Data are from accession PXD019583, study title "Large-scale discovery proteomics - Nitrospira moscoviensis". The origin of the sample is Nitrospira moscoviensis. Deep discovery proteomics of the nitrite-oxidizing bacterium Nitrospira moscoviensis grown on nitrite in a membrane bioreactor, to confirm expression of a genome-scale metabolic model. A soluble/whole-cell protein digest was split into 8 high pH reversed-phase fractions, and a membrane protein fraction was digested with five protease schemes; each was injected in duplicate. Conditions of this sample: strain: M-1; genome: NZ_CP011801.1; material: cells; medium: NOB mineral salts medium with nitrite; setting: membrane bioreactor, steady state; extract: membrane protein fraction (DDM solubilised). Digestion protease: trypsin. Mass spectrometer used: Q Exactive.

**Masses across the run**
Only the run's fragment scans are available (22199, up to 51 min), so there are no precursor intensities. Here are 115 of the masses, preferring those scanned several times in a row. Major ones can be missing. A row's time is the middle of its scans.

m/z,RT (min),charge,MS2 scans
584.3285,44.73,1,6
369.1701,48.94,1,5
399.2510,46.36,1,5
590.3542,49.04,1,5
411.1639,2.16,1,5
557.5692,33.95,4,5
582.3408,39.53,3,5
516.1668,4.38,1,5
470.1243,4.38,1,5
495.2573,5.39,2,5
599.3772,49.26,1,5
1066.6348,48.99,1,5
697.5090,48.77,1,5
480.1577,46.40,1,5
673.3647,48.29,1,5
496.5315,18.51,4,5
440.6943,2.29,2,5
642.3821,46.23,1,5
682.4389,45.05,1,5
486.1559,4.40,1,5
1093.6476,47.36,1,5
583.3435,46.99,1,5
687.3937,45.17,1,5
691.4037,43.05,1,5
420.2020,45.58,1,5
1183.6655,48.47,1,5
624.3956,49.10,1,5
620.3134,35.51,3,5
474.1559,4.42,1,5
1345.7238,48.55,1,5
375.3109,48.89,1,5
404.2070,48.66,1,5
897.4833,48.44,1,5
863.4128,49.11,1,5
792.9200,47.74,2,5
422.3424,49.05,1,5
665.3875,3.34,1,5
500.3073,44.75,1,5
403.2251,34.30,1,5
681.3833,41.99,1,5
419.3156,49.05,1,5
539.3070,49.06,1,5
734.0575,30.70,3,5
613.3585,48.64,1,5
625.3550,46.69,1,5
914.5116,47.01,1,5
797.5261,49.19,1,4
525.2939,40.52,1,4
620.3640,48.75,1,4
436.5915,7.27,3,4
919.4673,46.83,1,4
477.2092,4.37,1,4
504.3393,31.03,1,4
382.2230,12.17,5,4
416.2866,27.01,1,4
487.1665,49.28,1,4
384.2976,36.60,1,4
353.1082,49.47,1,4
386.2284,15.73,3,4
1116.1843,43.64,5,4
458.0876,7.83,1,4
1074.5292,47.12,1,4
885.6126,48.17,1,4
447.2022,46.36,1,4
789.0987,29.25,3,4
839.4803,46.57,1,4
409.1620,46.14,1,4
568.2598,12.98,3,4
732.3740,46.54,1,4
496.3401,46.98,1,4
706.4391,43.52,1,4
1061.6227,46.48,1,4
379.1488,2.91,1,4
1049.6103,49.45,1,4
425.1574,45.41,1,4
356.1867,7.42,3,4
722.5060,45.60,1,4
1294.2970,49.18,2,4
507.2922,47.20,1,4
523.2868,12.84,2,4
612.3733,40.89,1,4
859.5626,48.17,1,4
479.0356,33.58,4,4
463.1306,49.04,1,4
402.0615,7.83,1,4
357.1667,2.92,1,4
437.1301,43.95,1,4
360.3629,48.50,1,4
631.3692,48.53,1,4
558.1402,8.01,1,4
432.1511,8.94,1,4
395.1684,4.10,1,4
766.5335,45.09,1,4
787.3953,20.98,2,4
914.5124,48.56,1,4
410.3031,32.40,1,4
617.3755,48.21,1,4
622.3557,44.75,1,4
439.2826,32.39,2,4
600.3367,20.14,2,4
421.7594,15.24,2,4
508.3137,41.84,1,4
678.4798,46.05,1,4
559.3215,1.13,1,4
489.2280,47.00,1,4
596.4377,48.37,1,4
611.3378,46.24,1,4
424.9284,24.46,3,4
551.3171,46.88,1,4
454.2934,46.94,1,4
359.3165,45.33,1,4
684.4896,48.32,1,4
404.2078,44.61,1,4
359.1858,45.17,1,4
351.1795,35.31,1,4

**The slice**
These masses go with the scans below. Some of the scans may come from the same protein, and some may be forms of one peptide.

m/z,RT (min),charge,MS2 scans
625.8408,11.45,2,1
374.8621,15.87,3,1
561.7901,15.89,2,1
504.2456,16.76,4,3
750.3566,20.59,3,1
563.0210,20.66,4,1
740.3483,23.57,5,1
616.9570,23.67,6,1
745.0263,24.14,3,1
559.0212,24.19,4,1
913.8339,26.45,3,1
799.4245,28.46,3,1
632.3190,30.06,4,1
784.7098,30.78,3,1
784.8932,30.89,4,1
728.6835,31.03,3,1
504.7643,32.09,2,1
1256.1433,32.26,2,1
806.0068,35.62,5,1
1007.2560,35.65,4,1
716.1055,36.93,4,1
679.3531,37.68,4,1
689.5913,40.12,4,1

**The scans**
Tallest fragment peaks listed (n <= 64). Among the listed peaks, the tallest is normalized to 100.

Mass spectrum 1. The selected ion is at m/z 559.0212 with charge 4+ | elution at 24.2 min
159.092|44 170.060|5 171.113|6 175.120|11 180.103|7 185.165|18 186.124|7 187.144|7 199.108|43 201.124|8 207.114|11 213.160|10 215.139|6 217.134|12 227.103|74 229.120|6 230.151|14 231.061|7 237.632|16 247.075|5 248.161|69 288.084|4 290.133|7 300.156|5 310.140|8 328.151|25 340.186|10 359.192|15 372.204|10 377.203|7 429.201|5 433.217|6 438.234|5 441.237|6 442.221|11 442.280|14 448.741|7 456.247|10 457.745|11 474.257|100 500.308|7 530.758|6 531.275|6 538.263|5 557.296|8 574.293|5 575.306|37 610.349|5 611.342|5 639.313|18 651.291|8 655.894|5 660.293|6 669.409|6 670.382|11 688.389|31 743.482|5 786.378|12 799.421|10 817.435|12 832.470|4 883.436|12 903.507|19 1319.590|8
Marked peaks: imm W at 159.092, internal TP-CO at 171.113, y3-H2O++ at 180.103, b2 at 186.124, internal LT-CO at 187.144, internal TP at 199.108, internal LT at 215.139, internal PE at 227.103, y4-NH3++ at 229.120, y2-H2O at 230.151, internal DD at 231.061, y4++ at 237.632, internal MD at 247.075, y2 at 248.161, internal DDG at 288.084, internal TPE-H2O at 310.140, internal TPE at 328.151, internal PEL at 340.186, y3-H2O at 359.192, b3 at 372.204, y3 at 377.203, internal TPET at 429.201, internal PELT at 441.237, y8-H2O++ at 448.741, y4-H2O at 456.247, y8++ at 457.745, y4 at 474.257, b8++ at 530.758, y5-H2O at 557.296, y5 at 575.306, b5-H2O at 610.349, b11-H2O++ at 651.291, b11++ at 660.293, y6-H2O at 670.382, y6 at 688.389, y7-H2O at 799.421, y7 at 817.435, b11 at 1319.590
Call: KGWKQWMDDGSPELTPETK [near certain]
Source protein: Putative Nitrite oxidoreductase, alpha subunit (NITMOv2_4538, A0A0K2GJY5)

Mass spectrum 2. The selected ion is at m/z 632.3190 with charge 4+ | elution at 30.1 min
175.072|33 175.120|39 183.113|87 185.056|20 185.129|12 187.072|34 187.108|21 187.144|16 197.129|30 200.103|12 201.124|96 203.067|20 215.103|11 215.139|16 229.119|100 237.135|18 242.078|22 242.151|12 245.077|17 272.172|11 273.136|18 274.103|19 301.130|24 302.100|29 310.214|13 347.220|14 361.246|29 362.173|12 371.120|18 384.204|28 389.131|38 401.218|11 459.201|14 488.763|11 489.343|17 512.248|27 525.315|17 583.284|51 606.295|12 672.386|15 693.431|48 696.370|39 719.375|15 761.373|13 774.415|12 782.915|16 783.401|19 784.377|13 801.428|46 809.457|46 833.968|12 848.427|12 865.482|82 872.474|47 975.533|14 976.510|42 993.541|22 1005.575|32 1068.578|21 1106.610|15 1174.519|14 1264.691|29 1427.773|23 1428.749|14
Marked peaks: a2 at 201.124, b2 at 229.119, internal SGE at 274.103, internal GED at 302.100, y6++ at 347.220, y3 at 361.246, internal DVF at 362.173, internal FVH at 384.204, internal DSGE at 389.131, internal HYSA at 459.201, y9-NH3++ at 488.763, y4 at 489.343, y6 at 693.431, y14++ at 782.915, y8 at 865.482, y9-H2O at 975.533, y9-NH3 at 976.510, y9 at 993.541, y10 at 1106.610, y12 at 1264.691, y13 at 1427.773
Call: LDSGEDVFVHYSALQGDGFKTLK [very likely]
Source protein: DNA-binding transcriptional repressor (cspE, A0A0K2GBE9)

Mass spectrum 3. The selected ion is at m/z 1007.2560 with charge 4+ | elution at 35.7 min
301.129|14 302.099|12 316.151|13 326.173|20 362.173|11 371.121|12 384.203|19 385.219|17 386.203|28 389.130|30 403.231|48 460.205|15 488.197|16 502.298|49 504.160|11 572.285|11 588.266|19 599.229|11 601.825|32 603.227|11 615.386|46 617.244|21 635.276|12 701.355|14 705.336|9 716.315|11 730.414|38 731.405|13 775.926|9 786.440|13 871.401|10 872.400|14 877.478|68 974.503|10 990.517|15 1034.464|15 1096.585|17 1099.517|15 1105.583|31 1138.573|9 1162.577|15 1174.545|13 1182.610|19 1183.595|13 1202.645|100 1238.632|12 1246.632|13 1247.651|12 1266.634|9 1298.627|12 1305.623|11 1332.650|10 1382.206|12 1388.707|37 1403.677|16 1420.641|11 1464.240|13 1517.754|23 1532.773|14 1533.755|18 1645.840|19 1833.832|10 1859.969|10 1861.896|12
Marked peaks: internal HY at 301.129, internal GED at 302.099, b3 at 316.151, internal EPV at 326.173, internal DVF at 362.173, internal FVH at 384.203, y4-H2O at 385.219, y4-NH3 at 386.203, internal DSGE at 389.130, y4 at 403.231, y5 at 502.298, internal PVEFD at 588.266, b6-H2O at 599.229, y11++ at 601.825, y6 at 615.386, b6 at 617.244, internal PVEFDI at 701.355, b7 at 716.315, y7 at 730.414, y8 at 877.478, y20++ at 1096.585, b10 at 1099.517, y10 at 1105.583, y22++ at 1182.610, y11 at 1202.645, y23++ at 1246.632, y26++ at 1382.206, y13 at 1388.707, b26-NH3++ at 1403.677, b13 at 1420.641, y14 at 1517.754, y15 at 1645.840, b17 at 1833.832, y17 at 1859.969
Call: LDSGEDVFVHYSALQGDGFKTLKEGEPVEFDIVQGAK selected as M+1 [near certain]
Source protein: DNA-binding transcriptional repressor (cspE, A0A0K2GBE9)

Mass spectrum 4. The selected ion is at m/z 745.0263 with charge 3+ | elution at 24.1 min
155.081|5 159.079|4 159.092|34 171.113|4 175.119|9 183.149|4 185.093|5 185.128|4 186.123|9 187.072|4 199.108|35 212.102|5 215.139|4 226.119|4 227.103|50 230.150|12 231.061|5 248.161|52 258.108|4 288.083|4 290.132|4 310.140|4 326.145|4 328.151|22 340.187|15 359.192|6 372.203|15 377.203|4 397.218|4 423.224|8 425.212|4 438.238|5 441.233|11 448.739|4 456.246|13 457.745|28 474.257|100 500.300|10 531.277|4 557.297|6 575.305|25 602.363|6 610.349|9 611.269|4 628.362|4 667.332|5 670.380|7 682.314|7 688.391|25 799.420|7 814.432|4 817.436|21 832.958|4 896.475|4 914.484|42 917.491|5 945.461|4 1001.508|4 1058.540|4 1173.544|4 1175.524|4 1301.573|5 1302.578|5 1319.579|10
The same neutral mass as scan 1, in a different charge state and at about the same time. The peaks in common include scan 1's b11, y2, y3, y4, y5, y6, y7 and y8++.
Marked peaks: imm W at 159.092, internal TP-CO at 171.113, internal SP at 185.093, b2 at 186.123, internal TP at 199.108, internal LT at 215.139, internal PE at 227.103, y2-H2O at 230.150, internal DD at 231.061, y2 at 248.161, internal DDG at 288.083, internal TPE-H2O at 310.140, internal TPE at 328.151, internal PEL at 340.187, y3-H2O at 359.192, b3 at 372.203, y3 at 377.203, internal PELT at 441.233, y8-H2O++ at 448.739, y4-H2O at 456.246, y8++ at 457.745, y4 at 474.257, b4 at 500.300, y5-H2O at 557.297, y5 at 575.305, b5-H2O at 610.349, b5 at 628.362, internal PELTPE at 667.332, y6-H2O at 670.380, y6 at 688.391, y7-H2O at 799.420, b6 at 814.432, y7 at 817.436, y8-H2O at 896.475, y8 at 914.484, y9 at 1001.508, y10 at 1058.540, b9 at 1175.524, b11-H2O at 1301.573, b11-NH3 at 1302.578, b11 at 1319.579
Call: KGWKQWMDDGSPELTPETK [near certain]
Source protein: Putative Nitrite oxidoreductase, alpha subunit (NITMOv2_4538, A0A0K2GJY5)

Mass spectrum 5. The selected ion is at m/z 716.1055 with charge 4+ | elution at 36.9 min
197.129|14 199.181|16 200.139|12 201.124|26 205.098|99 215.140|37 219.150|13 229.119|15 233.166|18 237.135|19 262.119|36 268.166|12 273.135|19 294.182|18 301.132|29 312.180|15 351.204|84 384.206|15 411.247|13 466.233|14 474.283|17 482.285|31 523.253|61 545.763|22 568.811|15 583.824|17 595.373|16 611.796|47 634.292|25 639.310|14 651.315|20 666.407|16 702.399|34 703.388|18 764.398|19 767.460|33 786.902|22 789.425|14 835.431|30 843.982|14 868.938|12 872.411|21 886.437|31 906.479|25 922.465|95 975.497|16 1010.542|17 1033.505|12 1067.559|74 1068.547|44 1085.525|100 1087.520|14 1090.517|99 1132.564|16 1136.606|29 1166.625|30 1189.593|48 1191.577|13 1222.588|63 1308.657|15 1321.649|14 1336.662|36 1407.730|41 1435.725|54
Marked peaks: internal LD-CO at 201.124, b2 at 205.098, internal LD at 229.119, internal VH at 237.135, b3 at 262.119, internal HY-CO at 273.135, y2 at 294.182, internal HY at 301.132, y3 at 351.204, internal FVH at 384.206, y4 at 466.233, internal GFIR at 474.283, y5 at 523.253, y11++ at 611.796, y6-NH3 at 634.292, y6 at 651.315, y7 at 764.398, y8 at 835.431, y24+++ at 886.437, b8 at 906.479, y9 at 922.465, b9-H2O at 975.497, b10-NH3 at 1033.505, y10 at 1085.525, b22-H2O++ at 1189.593, y11 at 1222.588, y12 at 1321.649
Call: GFGFIRLDSGEDVFVHYSALQGDGFK [near certain]
Source protein: DNA-binding transcriptional repressor (cspE, A0A0K2GBE9)
Probable second peptide in the scan: GTLSIAHSIANAYALTIVGGGETALAVHR/4 at m/z 716.64, with y2 at 312.180, y3 at 411.247, y4 at 482.285, y5 at 595.373, y6 at 666.407, y10 at 1010.542, y11 at 1067.559, b12 at 1136.606, y12 at 1166.625

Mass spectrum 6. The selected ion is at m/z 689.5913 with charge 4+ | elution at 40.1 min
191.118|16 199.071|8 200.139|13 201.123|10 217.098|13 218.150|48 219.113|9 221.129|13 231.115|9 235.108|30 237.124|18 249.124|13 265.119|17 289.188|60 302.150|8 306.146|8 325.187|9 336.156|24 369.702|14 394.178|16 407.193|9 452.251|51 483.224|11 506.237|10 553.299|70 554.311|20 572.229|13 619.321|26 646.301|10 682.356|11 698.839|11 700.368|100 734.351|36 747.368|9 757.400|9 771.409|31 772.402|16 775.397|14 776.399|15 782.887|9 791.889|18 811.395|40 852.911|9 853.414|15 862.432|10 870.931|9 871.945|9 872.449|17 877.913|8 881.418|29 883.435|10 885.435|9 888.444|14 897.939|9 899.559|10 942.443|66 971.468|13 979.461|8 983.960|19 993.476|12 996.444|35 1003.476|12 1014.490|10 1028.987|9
Marked peaks: internal AF-CO at 191.118, y2-H2O at 200.139, y2-NH3 at 201.123, y2 at 218.150, internal AF at 219.113, internal FT-CO at 221.129, internal FT-H2O at 231.115, a2 at 235.108, internal TY-CO at 237.124, internal FT at 249.124, internal TY at 265.119, y3 at 289.188, internal YAA at 306.146, internal TYA at 336.156, internal TYAA at 407.193, y4 at 452.251, internal AFTY at 483.224, b4 at 506.237, y5 at 553.299, y6-H2O at 682.356, b11++ at 698.839, y6 at 700.368, y7 at 771.409, b13-H2O++ at 782.887, b13++ at 791.889, y8 at 872.449, b7 at 881.418, b15++ at 942.443, b16-H2O++ at 983.960, b8 at 996.444
Call: FDSRFLDDMLRVSWDTAFTYAAK [very likely]
Source protein: Putative Nitrite oxidoreductase, alpha subunit (NITMOv2_4538, A0A0K2GJY5)

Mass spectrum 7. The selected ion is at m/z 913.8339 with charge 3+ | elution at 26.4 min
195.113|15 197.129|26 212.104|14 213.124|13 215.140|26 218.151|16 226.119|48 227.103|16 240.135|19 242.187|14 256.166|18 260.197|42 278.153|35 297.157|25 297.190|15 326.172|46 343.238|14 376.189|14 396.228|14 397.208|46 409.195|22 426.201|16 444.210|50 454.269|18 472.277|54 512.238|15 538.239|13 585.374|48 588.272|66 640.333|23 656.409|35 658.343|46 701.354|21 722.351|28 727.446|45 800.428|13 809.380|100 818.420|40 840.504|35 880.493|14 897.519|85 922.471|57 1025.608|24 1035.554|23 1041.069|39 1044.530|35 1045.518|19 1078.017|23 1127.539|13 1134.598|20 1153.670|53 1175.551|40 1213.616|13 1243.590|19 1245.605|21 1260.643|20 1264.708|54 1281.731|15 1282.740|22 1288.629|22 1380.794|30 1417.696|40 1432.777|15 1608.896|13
Marked peaks: b2-H2O at 197.129, b2 at 215.140, y2-H2O at 242.187, y2 at 260.197, internal PQA at 297.157, internal EPV at 326.172, b3 at 343.238, internal VEF at 376.189, internal KEGE at 444.210, b4-H2O at 454.269, b4 at 472.277, internal PVEFD at 588.272, b6-H2O at 640.333, b6 at 658.343, internal PVEFDI at 701.354, y8 at 840.504, y9-NH3 at 880.493, y9 at 897.519, y10 at 1025.608, y20++ at 1041.069, y12 at 1153.670, b11 at 1245.605, y13-NH3 at 1264.708, y13 at 1281.731, y13 13C at 1282.740, y14 at 1380.794, y16 at 1608.896
Call: TLKEGEPVEFDIVQGAKGPQAANVLK selected as M+1 [near certain]
Source protein: DNA-binding transcriptional repressor (cspE, A0A0K2GBE9)

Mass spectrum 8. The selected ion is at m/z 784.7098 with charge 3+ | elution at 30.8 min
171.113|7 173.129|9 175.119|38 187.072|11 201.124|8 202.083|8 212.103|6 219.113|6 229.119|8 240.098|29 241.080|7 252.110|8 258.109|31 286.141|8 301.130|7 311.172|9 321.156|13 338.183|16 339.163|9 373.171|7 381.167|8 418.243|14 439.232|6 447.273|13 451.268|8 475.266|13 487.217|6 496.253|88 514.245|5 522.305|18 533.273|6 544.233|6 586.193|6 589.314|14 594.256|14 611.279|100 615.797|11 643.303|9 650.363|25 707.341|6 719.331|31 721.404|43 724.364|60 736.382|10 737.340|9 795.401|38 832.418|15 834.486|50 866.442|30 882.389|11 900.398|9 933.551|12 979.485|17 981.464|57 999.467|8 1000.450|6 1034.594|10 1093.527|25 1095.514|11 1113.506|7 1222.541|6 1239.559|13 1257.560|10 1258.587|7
Marked peaks: y1 at 175.119, b2-H2O at 240.098, b2-NH3 at 241.080, b2 at 258.109, internal GID at 286.141, y2-NH3 at 321.156, y2 at 338.183, internal SGID at 373.171, internal GWH at 381.167, y3 at 439.232, y4 at 496.253, internal GWHY at 544.233, b6-H2O at 719.331, b6 at 737.340, b7-H2O at 882.389, b7 at 900.398
Call: EQVGWHYTNSGIDAALNGTYR [very likely]
Source protein: a variant or close relative of Putative Nitrite oxidoreductase, alpha subunit (NITMOv2_4538, A0A0K2GJY5)

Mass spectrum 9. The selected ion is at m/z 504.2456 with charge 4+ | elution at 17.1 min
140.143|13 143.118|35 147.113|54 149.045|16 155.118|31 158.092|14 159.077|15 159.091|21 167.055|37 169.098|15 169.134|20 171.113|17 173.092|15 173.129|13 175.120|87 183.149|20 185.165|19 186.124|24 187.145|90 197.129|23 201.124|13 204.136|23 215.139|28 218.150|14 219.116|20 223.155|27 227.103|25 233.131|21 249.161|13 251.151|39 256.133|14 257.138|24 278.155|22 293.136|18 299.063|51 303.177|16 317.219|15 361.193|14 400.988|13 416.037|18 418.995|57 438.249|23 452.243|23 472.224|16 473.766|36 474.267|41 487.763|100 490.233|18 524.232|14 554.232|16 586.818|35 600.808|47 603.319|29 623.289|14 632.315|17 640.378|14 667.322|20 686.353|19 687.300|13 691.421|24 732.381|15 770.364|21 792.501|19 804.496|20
Marked peaks: y1 at 147.113, y2 at 278.155, y3-CH4SO at 361.193, b7++ at 452.243, b8++ at 487.763, y4-CH4SO at 490.233, y4 at 554.232, b10++ at 600.808, y5-CH4SO at 603.319, b15+++ at 623.289, y5 at 667.322
Call: RLREQGYAPEM(ox)IEM(ox)MK [likely]; RLREQGYAPEM(ox)IEMM(ox)K [long shot]
Source protein: Putative Nitrite oxidoreductase, alpha subunit (NITMOv2_4538, A0A0K2GJY5)

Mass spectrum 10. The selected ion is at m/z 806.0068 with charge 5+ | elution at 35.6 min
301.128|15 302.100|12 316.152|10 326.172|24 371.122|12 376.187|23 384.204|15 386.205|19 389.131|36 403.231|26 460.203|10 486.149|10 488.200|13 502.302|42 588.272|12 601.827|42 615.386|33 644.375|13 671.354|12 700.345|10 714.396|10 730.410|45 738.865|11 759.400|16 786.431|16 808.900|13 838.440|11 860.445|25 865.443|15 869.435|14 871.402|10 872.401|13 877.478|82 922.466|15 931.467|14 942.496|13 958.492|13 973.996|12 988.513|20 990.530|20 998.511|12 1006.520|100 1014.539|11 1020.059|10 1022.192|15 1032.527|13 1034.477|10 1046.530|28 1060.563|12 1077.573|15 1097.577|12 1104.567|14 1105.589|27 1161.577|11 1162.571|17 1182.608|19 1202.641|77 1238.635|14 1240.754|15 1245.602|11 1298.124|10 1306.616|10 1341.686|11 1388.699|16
Marked peaks: internal HY at 301.128, internal GED at 302.100, b3 at 316.152, internal EPV at 326.172, internal VEF at 376.187, internal FVH at 384.204, y4-NH3 at 386.205, internal DSGE at 389.131, y4 at 403.231, y5 at 502.302, y11++ at 601.827, y6 at 615.386, y7 at 730.410, y8-NH3 at 860.445, y8 at 877.478, y9-H2O at 988.513, y9 at 1006.520, y10 at 1105.589, y22++ at 1182.608, y11 at 1202.641, y13 at 1388.699
Call: LDSGEDVFVHYSALQGDGFKTLKEGEPVEFDIVQGAK selected as M+1 [very likely]
Source protein: DNA-binding transcriptional repressor (cspE, A0A0K2GBE9)

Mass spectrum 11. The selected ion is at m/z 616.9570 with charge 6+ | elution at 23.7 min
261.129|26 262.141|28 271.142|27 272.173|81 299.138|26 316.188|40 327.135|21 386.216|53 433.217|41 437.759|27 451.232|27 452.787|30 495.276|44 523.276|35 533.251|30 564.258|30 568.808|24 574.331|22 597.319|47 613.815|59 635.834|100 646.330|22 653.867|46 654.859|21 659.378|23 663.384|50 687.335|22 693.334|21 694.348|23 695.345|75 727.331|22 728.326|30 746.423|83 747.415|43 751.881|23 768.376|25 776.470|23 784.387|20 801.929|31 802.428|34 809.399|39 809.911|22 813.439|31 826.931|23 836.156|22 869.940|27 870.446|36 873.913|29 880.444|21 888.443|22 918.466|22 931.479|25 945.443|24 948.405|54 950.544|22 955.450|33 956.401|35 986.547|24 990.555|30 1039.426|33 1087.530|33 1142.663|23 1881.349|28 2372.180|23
Marked peaks: y4++ at 262.141, b3 at 271.142, y2 at 272.173, y3 at 386.216, b8++ at 451.232, y4 at 523.276, y11++ at 613.815, y12++ at 695.345, y13++ at 751.881, y14++ at 809.399, y15++ at 873.913, y16++ at 955.450
Call: NGVVM(ox)RVEQNYDHQTYEDLYGNRGTFAHNPR [very likely]
Source protein: Putative Nitrite oxidoreductase, alpha subunit (NITMOv2_4538, A0A0K2GJY5)

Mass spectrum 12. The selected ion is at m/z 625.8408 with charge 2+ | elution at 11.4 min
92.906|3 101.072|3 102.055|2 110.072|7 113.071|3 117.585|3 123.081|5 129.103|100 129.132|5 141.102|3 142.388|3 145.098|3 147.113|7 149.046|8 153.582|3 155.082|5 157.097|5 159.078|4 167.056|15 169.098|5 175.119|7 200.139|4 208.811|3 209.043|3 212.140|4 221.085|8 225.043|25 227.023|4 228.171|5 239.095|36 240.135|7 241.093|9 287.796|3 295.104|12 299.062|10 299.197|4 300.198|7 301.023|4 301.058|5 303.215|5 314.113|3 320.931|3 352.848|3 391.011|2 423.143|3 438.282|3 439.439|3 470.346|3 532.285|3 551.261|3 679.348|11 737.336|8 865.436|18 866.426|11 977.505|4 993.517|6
Marked peaks: y1-H2O at 129.103, y1 at 147.113, b2 at 159.078, b3-H2O at 240.135, y2 at 303.215, y4 at 532.285, y5 at 679.348, y6 at 865.436, y7 at 993.517
Call: GTVKWFNDRK [very likely]
Source protein: DNA-binding transcriptional repressor (cspE, A0A0K2GBE9)

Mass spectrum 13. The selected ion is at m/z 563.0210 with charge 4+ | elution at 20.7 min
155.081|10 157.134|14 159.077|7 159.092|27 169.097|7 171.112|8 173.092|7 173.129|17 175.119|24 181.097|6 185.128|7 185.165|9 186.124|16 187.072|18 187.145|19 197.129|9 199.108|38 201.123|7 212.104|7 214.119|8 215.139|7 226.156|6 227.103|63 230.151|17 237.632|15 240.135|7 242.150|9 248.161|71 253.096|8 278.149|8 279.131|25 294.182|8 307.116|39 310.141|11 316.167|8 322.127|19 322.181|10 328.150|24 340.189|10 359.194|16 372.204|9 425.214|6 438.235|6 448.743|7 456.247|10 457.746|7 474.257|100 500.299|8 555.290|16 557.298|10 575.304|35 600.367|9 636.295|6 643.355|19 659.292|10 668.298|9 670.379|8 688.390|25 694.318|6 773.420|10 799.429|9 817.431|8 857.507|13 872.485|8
Compared with scan 4, the neutral mass is about 16.00 Da heavier. The peaks in common include scan 4's b3, b4, y2, y4, y5, y6, y7 and y8++.
Marked peaks: imm W at 159.092, b2-NH3 at 169.097, internal TP-CO at 171.112, internal TP-H2O at 181.097, b2 at 186.124, internal LT-CO at 187.145, internal LT-H2O at 197.129, internal TP at 199.108, internal LT at 215.139, internal PE at 227.103, y2-H2O at 230.151, y4++ at 237.632, y2 at 248.161, internal TPE-H2O at 310.141, internal TPE at 328.150, internal PEL at 340.189, y3-H2O at 359.194, b3 at 372.204, y8-H2O++ at 448.743, y4-H2O at 456.247, y8++ at 457.746, y4 at 474.257, b4 at 500.299, y5-H2O at 557.298, y5 at 575.304, b11-H2O++ at 659.292, b11++ at 668.298, y6-H2O at 670.379, y6 at 688.390, y7-H2O at 799.429, y7 at 817.431
Call: KGWKQWM(ox)DDGSPELTPETK [near certain]
Source protein: Putative Nitrite oxidoreductase, alpha subunit (NITMOv2_4538, A0A0K2GJY5)

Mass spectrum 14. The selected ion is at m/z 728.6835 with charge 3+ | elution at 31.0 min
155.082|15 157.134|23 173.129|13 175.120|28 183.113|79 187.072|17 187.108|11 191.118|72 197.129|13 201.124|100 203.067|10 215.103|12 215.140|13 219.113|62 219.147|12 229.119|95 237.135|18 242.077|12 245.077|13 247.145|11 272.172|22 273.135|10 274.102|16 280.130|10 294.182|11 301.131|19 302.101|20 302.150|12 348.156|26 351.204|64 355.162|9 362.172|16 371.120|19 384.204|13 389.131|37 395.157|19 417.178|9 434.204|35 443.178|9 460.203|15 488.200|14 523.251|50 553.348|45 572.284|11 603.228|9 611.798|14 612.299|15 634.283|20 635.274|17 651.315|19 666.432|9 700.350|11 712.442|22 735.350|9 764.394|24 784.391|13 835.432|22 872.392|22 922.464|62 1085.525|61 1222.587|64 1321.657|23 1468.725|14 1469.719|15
Compared with scan 2, this peptide measures about 342.22 Da lighter. The peaks in common include that scan's b2. Shifted by that mass: scan 2's y6 to 351.204 (y3 here), y8 to 523.251 (y5 here), y9 to 651.315 (y6 here), y10 to 764.394 (y7 here), y12 to 922.464 (y9 here).
Marked peaks: internal GE at 187.072, internal DV-CO at 187.108, a2 at 201.124, internal DS at 203.067, internal DV at 215.103, b2 at 229.119, internal VH at 237.135, internal ED at 245.077, internal VF at 247.145, internal HY-CO at 273.135, internal SGE at 274.102, y2 at 294.182, internal HY at 301.131, internal GED at 302.101, y3 at 351.204, b4-H2O at 355.162, internal DVF at 362.172, internal FVH at 384.204, internal DSGE at 389.131, y5 at 523.251, y11++ at 611.798, y11++ 13C at 612.299, y6-NH3 at 634.283, y6 at 651.315, y7 at 764.394, y8 at 835.432, y9 at 922.464, y10 at 1085.525, y11 at 1222.587, y12 at 1321.657, y13 at 1468.725, y13 13C at 1469.719
Call: LDSGEDVFVHYSALQGDGFK [near certain]
Source protein: DNA-binding transcriptional repressor (cspE, A0A0K2GBE9)

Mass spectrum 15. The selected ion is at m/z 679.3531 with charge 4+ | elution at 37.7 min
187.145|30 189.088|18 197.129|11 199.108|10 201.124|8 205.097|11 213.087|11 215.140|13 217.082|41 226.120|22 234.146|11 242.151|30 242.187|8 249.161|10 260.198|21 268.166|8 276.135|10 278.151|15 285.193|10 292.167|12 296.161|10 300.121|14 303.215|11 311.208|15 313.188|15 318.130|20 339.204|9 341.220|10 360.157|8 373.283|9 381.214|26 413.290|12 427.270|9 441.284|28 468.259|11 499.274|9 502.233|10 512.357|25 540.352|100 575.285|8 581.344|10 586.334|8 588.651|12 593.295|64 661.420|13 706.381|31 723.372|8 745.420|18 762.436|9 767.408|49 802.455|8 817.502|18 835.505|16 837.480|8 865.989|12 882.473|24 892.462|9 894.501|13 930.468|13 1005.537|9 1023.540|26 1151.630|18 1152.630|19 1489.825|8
Marked peaks: a2 at 189.088, b2 at 217.082, y2 at 234.146, b3-H2O at 300.121, b3 at 318.130, internal PDF at 360.157, y3 at 381.214, internal PRDV at 468.259, y8++ at 499.274, y5-H2O at 575.285, internal PRDVI at 581.344, y15+++ at 588.651, y5 at 593.295, y6 at 706.381, y15++ at 882.473
Call: TDTLQYLDPRDVIADYKLPDFSK selected as M+1 [very likely]
Source protein: a variant or close relative of Putative Nitrite oxidoreductase, alpha subunit (NITMOv2_4538, A0A0K2GJY5)

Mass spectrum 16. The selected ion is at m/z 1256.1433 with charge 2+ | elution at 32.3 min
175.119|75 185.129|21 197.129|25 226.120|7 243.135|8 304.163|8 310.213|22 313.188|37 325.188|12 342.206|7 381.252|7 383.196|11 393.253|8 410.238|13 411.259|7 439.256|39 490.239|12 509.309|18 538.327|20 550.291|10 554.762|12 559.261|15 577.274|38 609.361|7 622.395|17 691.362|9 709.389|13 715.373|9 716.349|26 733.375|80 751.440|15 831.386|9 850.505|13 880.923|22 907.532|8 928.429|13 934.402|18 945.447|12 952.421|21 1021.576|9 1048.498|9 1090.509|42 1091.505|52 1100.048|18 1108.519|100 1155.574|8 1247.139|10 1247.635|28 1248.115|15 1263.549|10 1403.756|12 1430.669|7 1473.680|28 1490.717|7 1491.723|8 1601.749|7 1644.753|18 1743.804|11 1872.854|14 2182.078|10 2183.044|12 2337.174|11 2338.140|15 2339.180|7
Marked peaks: y1 at 175.119, b2 at 185.129, internal PV at 197.129, internal QP at 226.120, internal IE at 243.135, y2 at 304.163, internal PVI at 310.213, b3 at 313.188, internal QPV at 325.188, internal VIE at 342.206, internal PLGD at 383.196, b4 at 410.238, internal PVIE at 439.256, y3 at 490.239, b5 at 509.309, internal PVIEV at 538.327, y4-H2O at 559.261, y4 at 577.274, b6 at 622.395, y5-NH3 at 716.349, y5 at 733.375, b7 at 751.440, y14++ at 831.386, b8 at 850.505, y15++ at 880.923, b9 at 907.532, y7-NH3 at 928.429, y7 at 945.447, b10 at 1021.576, y8-H2O at 1090.509, y8-H2O 13C at 1091.505, y19++ at 1100.048, y8 at 1108.519, parent-H2O++ at 1247.139, parent-NH3++ at 1247.635, y10-NH3 at 1263.549, b14 at 1403.756, y12-NH3 at 1473.680, y12 at 1490.717, y12 13C at 1491.723, y14-NH3 at 1644.753, y15-NH3 at 1743.804, y16-NH3 at 1872.854, y19-NH3 at 2182.078, b21 at 2337.174
Call: ALQPVIEVGNPLGDYPDRSWER [near certain]
Source protein: Putative Nitrite oxidoreductase, alpha subunit (NITMOv2_4538, A0A0K2GJY5)

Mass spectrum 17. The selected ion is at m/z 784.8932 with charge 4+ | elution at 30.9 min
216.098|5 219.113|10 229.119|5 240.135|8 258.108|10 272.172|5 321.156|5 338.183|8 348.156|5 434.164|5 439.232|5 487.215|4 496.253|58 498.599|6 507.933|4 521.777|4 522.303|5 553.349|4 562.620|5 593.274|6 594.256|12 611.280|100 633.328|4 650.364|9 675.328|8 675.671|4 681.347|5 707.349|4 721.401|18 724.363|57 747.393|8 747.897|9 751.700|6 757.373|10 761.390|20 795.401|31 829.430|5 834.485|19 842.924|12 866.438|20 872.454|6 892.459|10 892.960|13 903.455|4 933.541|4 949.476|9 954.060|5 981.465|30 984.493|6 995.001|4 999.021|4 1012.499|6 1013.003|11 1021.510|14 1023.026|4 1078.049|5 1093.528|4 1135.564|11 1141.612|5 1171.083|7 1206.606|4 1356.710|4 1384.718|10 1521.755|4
Relative to scan 8, the neutral mass is about 784.44 Da heavier. Recurring here: that scan's y2, y3 and y4.
Marked peaks: y2-NH3 at 321.156, y2 at 338.183, y3 at 439.232, y4 at 496.253, b13+++ at 507.933, b9++ at 521.777, y5-NH3 at 593.274, b13++ at 761.390, b14++ at 842.924, b10 at 1141.612, b12 at 1384.718
Call: (pyro)-QAVPLHREQVGWHYTNSGIDAALNGTYR [very likely]
Source protein: a variant or close relative of Putative Nitrite oxidoreductase, alpha subunit (NITMOv2_4538, A0A0K2GJY5)

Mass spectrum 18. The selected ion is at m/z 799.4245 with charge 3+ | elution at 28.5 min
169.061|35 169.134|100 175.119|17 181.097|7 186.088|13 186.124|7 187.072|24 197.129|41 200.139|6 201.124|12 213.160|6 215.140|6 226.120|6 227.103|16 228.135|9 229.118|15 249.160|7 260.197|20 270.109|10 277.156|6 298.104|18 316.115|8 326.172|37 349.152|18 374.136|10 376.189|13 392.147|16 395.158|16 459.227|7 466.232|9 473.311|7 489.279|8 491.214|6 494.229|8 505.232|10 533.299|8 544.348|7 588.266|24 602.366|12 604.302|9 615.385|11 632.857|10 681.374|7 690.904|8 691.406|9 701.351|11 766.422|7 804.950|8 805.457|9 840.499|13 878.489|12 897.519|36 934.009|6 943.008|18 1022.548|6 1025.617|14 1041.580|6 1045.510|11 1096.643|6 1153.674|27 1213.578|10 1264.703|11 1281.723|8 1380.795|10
Marked peaks: b2-H2O at 169.061, b2 at 187.072, y2 at 260.197, b3-H2O at 298.104, b3 at 316.115, internal EPV at 326.172, internal EFD-H2O at 374.136, internal VEF at 376.189, internal EFD at 392.147, b4-H2O at 395.158, y4 at 473.311, internal VEFD at 491.214, b5-H2O at 494.229, internal EFDI at 505.232, y5 at 544.348, internal PVEFD at 588.266, y6 at 615.385, y13-NH3++ at 632.857, y14++ at 690.904, y14++ 13C at 691.406, internal PVEFDI at 701.351, y8 at 840.499, y17++ at 878.489, y9 at 897.519, y18-H2O++ at 934.009, y18++ at 943.008, y10 at 1025.617, y11 at 1096.643, y12 at 1153.674, y13-NH3 at 1264.703, y13 at 1281.723, y14 at 1380.795
Call: EGEPVEFDIVQGAKGPQAANVLK [near certain]
Source protein: DNA-binding transcriptional repressor (cspE, A0A0K2GBE9)

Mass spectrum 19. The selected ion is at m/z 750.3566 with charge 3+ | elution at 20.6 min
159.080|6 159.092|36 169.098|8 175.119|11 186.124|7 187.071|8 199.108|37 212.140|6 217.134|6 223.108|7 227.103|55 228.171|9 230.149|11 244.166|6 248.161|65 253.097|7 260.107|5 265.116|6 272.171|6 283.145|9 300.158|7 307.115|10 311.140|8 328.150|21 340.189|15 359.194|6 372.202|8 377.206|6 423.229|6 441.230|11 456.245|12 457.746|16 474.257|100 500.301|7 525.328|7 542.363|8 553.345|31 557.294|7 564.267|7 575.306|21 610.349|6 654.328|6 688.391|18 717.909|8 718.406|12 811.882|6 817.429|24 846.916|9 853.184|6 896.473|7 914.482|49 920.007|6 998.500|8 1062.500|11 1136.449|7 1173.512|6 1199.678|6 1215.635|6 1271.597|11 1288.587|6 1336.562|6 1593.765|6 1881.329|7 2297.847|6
The same neutral mass as scan 13, at another charge and at about the same time. Shared peaks include that scan's b3, b4, y2, y4, y5, y6, y7 and y8++.
Marked peaks: imm W at 159.092, b2-NH3 at 169.098, b2 at 186.124, internal TP at 199.108, internal PE at 227.103, y2-H2O at 230.149, y2 at 248.161, internal TPE at 328.150, internal PEL at 340.189, y3-H2O at 359.194, b3 at 372.202, y3 at 377.206, y4-H2O at 456.245, y8++ at 457.746, y4 at 474.257, b4 at 500.301, y5-H2O at 557.294, y5 at 575.306, b5-H2O at 610.349, y6 at 688.391, y7 at 817.429, y8-H2O at 896.473, y8 at 914.482, b9-H2O at 1173.512, y12 at 1288.587
Call: KGWKQWM(ox)DDGSPELTPETK [near certain]
Source protein: Putative Nitrite oxidoreductase, alpha subunit (NITMOv2_4538, A0A0K2GJY5)

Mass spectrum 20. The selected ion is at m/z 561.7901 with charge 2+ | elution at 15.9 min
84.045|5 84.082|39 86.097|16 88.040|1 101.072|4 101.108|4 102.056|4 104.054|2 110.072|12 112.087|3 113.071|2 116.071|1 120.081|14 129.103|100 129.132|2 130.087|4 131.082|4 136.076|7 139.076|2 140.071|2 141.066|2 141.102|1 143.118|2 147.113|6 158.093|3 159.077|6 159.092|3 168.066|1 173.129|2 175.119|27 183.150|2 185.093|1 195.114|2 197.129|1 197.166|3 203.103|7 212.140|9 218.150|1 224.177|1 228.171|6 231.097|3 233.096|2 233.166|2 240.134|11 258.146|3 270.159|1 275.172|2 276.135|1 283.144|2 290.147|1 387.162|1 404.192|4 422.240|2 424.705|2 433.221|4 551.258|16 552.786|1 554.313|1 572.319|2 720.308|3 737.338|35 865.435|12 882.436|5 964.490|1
Relative to scan 12, the neutral mass is about 128.10 Da lighter. Shared peaks include scan 12's b2. Moved by the same mass: scan 12's y2 to 175.119 (y1 here), y4 to 404.192 (y3 here), y5 to 551.258 (y4 here), y6 to 737.338 (y5 here), y7 to 865.435 (y6 here).
Marked peaks: imm K-NH3 at 84.082, imm D at 88.040, imm K at 101.108, imm R-NH3 at 112.087, imm F at 120.081, a2 at 131.082, b2-H2O at 141.066, y1-NH3 at 158.093, b2 at 159.077, imm W at 159.092, y1 at 175.119, b3-H2O at 240.134, b3 at 258.146, y4++ at 276.135, y2 at 290.147, y3-NH3 at 387.162, y3 at 404.192, y6-NH3++ at 424.705, y6++ at 433.221, y4 at 551.258, parent-H2O++ at 552.786, b5-H2O at 554.313, b5 at 572.319, y5-NH3 at 720.308, y5 at 737.338, y6 at 865.435
Call: GTVKWFNDR [near certain]
Source protein: DNA-binding transcriptional repressor (cspE, A0A0K2GBE9)

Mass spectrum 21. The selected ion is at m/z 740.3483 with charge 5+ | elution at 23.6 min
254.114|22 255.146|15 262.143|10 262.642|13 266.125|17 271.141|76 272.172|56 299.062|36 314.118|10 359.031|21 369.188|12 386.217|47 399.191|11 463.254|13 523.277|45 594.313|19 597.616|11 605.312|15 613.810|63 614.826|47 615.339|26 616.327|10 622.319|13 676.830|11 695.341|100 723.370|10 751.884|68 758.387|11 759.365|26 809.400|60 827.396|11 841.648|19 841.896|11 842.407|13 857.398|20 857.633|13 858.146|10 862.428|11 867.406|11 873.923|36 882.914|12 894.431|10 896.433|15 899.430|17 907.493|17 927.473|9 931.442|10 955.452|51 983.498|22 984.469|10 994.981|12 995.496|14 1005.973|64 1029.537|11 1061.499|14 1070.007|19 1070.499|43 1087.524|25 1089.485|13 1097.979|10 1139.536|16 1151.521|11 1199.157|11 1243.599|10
Marked peaks: b3-NH3 at 254.114, y2-NH3 at 255.146, y4++ at 262.143, y4++ 13C at 262.642, internal HQ at 266.125, b3 at 271.141, y2 at 272.172, y3-NH3 at 369.188, y3 at 386.217, y4 at 523.277, y5 at 594.313, y11++ at 613.810, y12++ at 695.341, y13++ at 751.884, y19+++ at 759.365, y14++ at 809.400, y15++ at 873.923, y16++ at 955.452, y17++ at 1005.973, y18-NH3++ at 1061.499, y18++ at 1070.007, b18++ at 1097.979
Call: NGVVM(ox)RVEQNYDHQTYEDLYGNRGTFAHNPR selected as M+1 [very likely]
Source protein: Putative Nitrite oxidoreductase, alpha subunit (NITMOv2_4538, A0A0K2GJY5)

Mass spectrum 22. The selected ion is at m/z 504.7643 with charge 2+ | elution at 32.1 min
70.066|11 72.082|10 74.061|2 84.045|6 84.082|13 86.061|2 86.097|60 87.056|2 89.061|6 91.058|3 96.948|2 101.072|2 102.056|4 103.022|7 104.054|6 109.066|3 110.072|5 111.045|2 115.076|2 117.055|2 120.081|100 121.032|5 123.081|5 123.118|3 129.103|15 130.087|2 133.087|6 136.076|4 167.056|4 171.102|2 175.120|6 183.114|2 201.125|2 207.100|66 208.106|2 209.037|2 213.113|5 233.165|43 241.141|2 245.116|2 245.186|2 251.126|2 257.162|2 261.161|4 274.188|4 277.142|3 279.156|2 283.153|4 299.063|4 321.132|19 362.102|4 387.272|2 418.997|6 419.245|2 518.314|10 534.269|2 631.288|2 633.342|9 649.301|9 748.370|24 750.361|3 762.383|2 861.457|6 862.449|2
Marked peaks: imm V at 72.082, imm L/I at 86.097, imm M at 104.054, imm F at 120.081, a2 at 233.165, y2-NH3 at 257.162, b2 at 261.161, y2 at 274.188, internal DDM at 362.102, y3 at 387.272, y4 at 518.314, y5 at 633.342, y6 at 748.370, y7 at 861.457
Call: FLDDMLRV [very likely]
Source protein: Putative Nitrite oxidoreductase, alpha subunit (NITMOv2_4538, A0A0K2GJY5)

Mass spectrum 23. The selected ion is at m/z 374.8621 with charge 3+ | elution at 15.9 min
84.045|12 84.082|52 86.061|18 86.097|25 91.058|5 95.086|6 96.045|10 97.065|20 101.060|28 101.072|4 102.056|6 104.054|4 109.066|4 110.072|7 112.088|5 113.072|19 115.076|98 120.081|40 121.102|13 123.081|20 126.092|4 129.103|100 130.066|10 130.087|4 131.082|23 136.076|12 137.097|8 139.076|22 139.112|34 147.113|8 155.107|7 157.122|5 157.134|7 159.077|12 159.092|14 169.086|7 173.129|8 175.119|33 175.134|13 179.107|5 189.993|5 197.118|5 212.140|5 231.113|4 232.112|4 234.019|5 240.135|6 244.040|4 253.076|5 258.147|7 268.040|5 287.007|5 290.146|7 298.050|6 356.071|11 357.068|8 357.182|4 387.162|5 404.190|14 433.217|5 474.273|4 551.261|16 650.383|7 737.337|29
Same neutral mass as scan 20, in a different charge state and at about the same time. Recurring here: that scan's b2, b3, y1, y2, y3, y4, y5 and y6++.
Marked peaks: imm K-NH3 at 84.082, imm R-NH3 at 112.088, imm F at 120.081, a2 at 131.082, b2 at 159.077, imm W at 159.092, y1 at 175.119, b3-H2O at 240.135, b3 at 258.147, y2 at 290.146, y3-NH3 at 387.162, y3 at 404.190, y6++ at 433.217, y4 at 551.261, y5 at 737.337
Call: GTVKWFNDR [near certain]
Source protein: DNA-binding transcriptional repressor (cspE, A0A0K2GBE9)

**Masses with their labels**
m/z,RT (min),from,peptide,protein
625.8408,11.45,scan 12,GTVKWFNDRK,cspE
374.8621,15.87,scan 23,GTVKWFNDR,cspE
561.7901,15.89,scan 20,GTVKWFNDR,cspE
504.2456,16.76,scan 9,RLREQGYAPEM(ox)IEM(ox)MK (site uncertain),"Putative Nitrite oxidoreductase, alpha subunit (A0A0K2GJY5)"
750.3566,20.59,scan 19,KGWKQWM(ox)DDGSPELTPETK,"Putative Nitrite oxidoreductase, alpha subunit (A0A0K2GJY5)"
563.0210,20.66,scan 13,KGWKQWM(ox)DDGSPELTPETK,"Putative Nitrite oxidoreductase, alpha subunit (A0A0K2GJY5)"
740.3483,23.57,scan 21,NGVVM(ox)RVEQNYDHQTYEDLYGNRGTFAHNPR selected as M+1,"Putative Nitrite oxidoreductase, alpha subunit (A0A0K2GJY5)"
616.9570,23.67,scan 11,NGVVM(ox)RVEQNYDHQTYEDLYGNRGTFAHNPR,"Putative Nitrite oxidoreductase, alpha subunit (A0A0K2GJY5)"
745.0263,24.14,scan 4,KGWKQWMDDGSPELTPETK,"Putative Nitrite oxidoreductase, alpha subunit (A0A0K2GJY5)"
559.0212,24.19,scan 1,KGWKQWMDDGSPELTPETK,"Putative Nitrite oxidoreductase, alpha subunit (A0A0K2GJY5)"
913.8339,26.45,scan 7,TLKEGEPVEFDIVQGAKGPQAANVLK selected as M+1,cspE
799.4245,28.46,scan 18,EGEPVEFDIVQGAKGPQAANVLK,cspE
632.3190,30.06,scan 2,LDSGEDVFVHYSALQGDGFKTLK,cspE
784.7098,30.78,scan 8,EQVGWHYTNSGIDAALNGTYR,"a variant or close relative of Putative Nitrite oxidoreductase, alpha subunit (A0A0K2GJY5)"
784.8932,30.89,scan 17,(pyro)-QAVPLHREQVGWHYTNSGIDAALNGTYR,"a variant or close relative of Putative Nitrite oxidoreductase, alpha subunit (A0A0K2GJY5)"
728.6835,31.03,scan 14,LDSGEDVFVHYSALQGDGFK,cspE
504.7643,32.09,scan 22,FLDDMLRV,"Putative Nitrite oxidoreductase, alpha subunit (A0A0K2GJY5)"
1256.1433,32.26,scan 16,ALQPVIEVGNPLGDYPDRSWER,"Putative Nitrite oxidoreductase, alpha subunit (A0A0K2GJY5)"
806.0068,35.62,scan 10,LDSGEDVFVHYSALQGDGFKTLKEGEPVEFDIVQGAK selected as M+1,cspE
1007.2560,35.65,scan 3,LDSGEDVFVHYSALQGDGFKTLKEGEPVEFDIVQGAK selected as M+1,cspE
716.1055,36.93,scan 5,GFGFIRLDSGEDVFVHYSALQGDGFK,cspE
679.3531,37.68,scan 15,TDTLQYLDPRDVIADYKLPDFSK selected as M+1,"a variant or close relative of Putative Nitrite oxidoreductase, alpha subunit (A0A0K2GJY5)"
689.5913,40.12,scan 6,FDSRFLDDMLRVSWDTAFTYAAK,"Putative Nitrite oxidoreductase, alpha subunit (A0A0K2GJY5)"

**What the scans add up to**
- Scans 1, 4, 6, 8, 9, 11, 13, 15, 16, 17, 19, 21 and 22: 9 peptides of Putative Nitrite oxidoreductase, alpha subunit (NITMOv2_4538, A0A0K2GJY5) or of its close relatives.
- Scans 2, 3, 5, 7, 10, 12, 14, 18, 20 and 23: 8 peptides of DNA-binding transcriptional repressor (cspE, A0A0K2GBE9). These scans cover residues 5-66 of its 72 residues.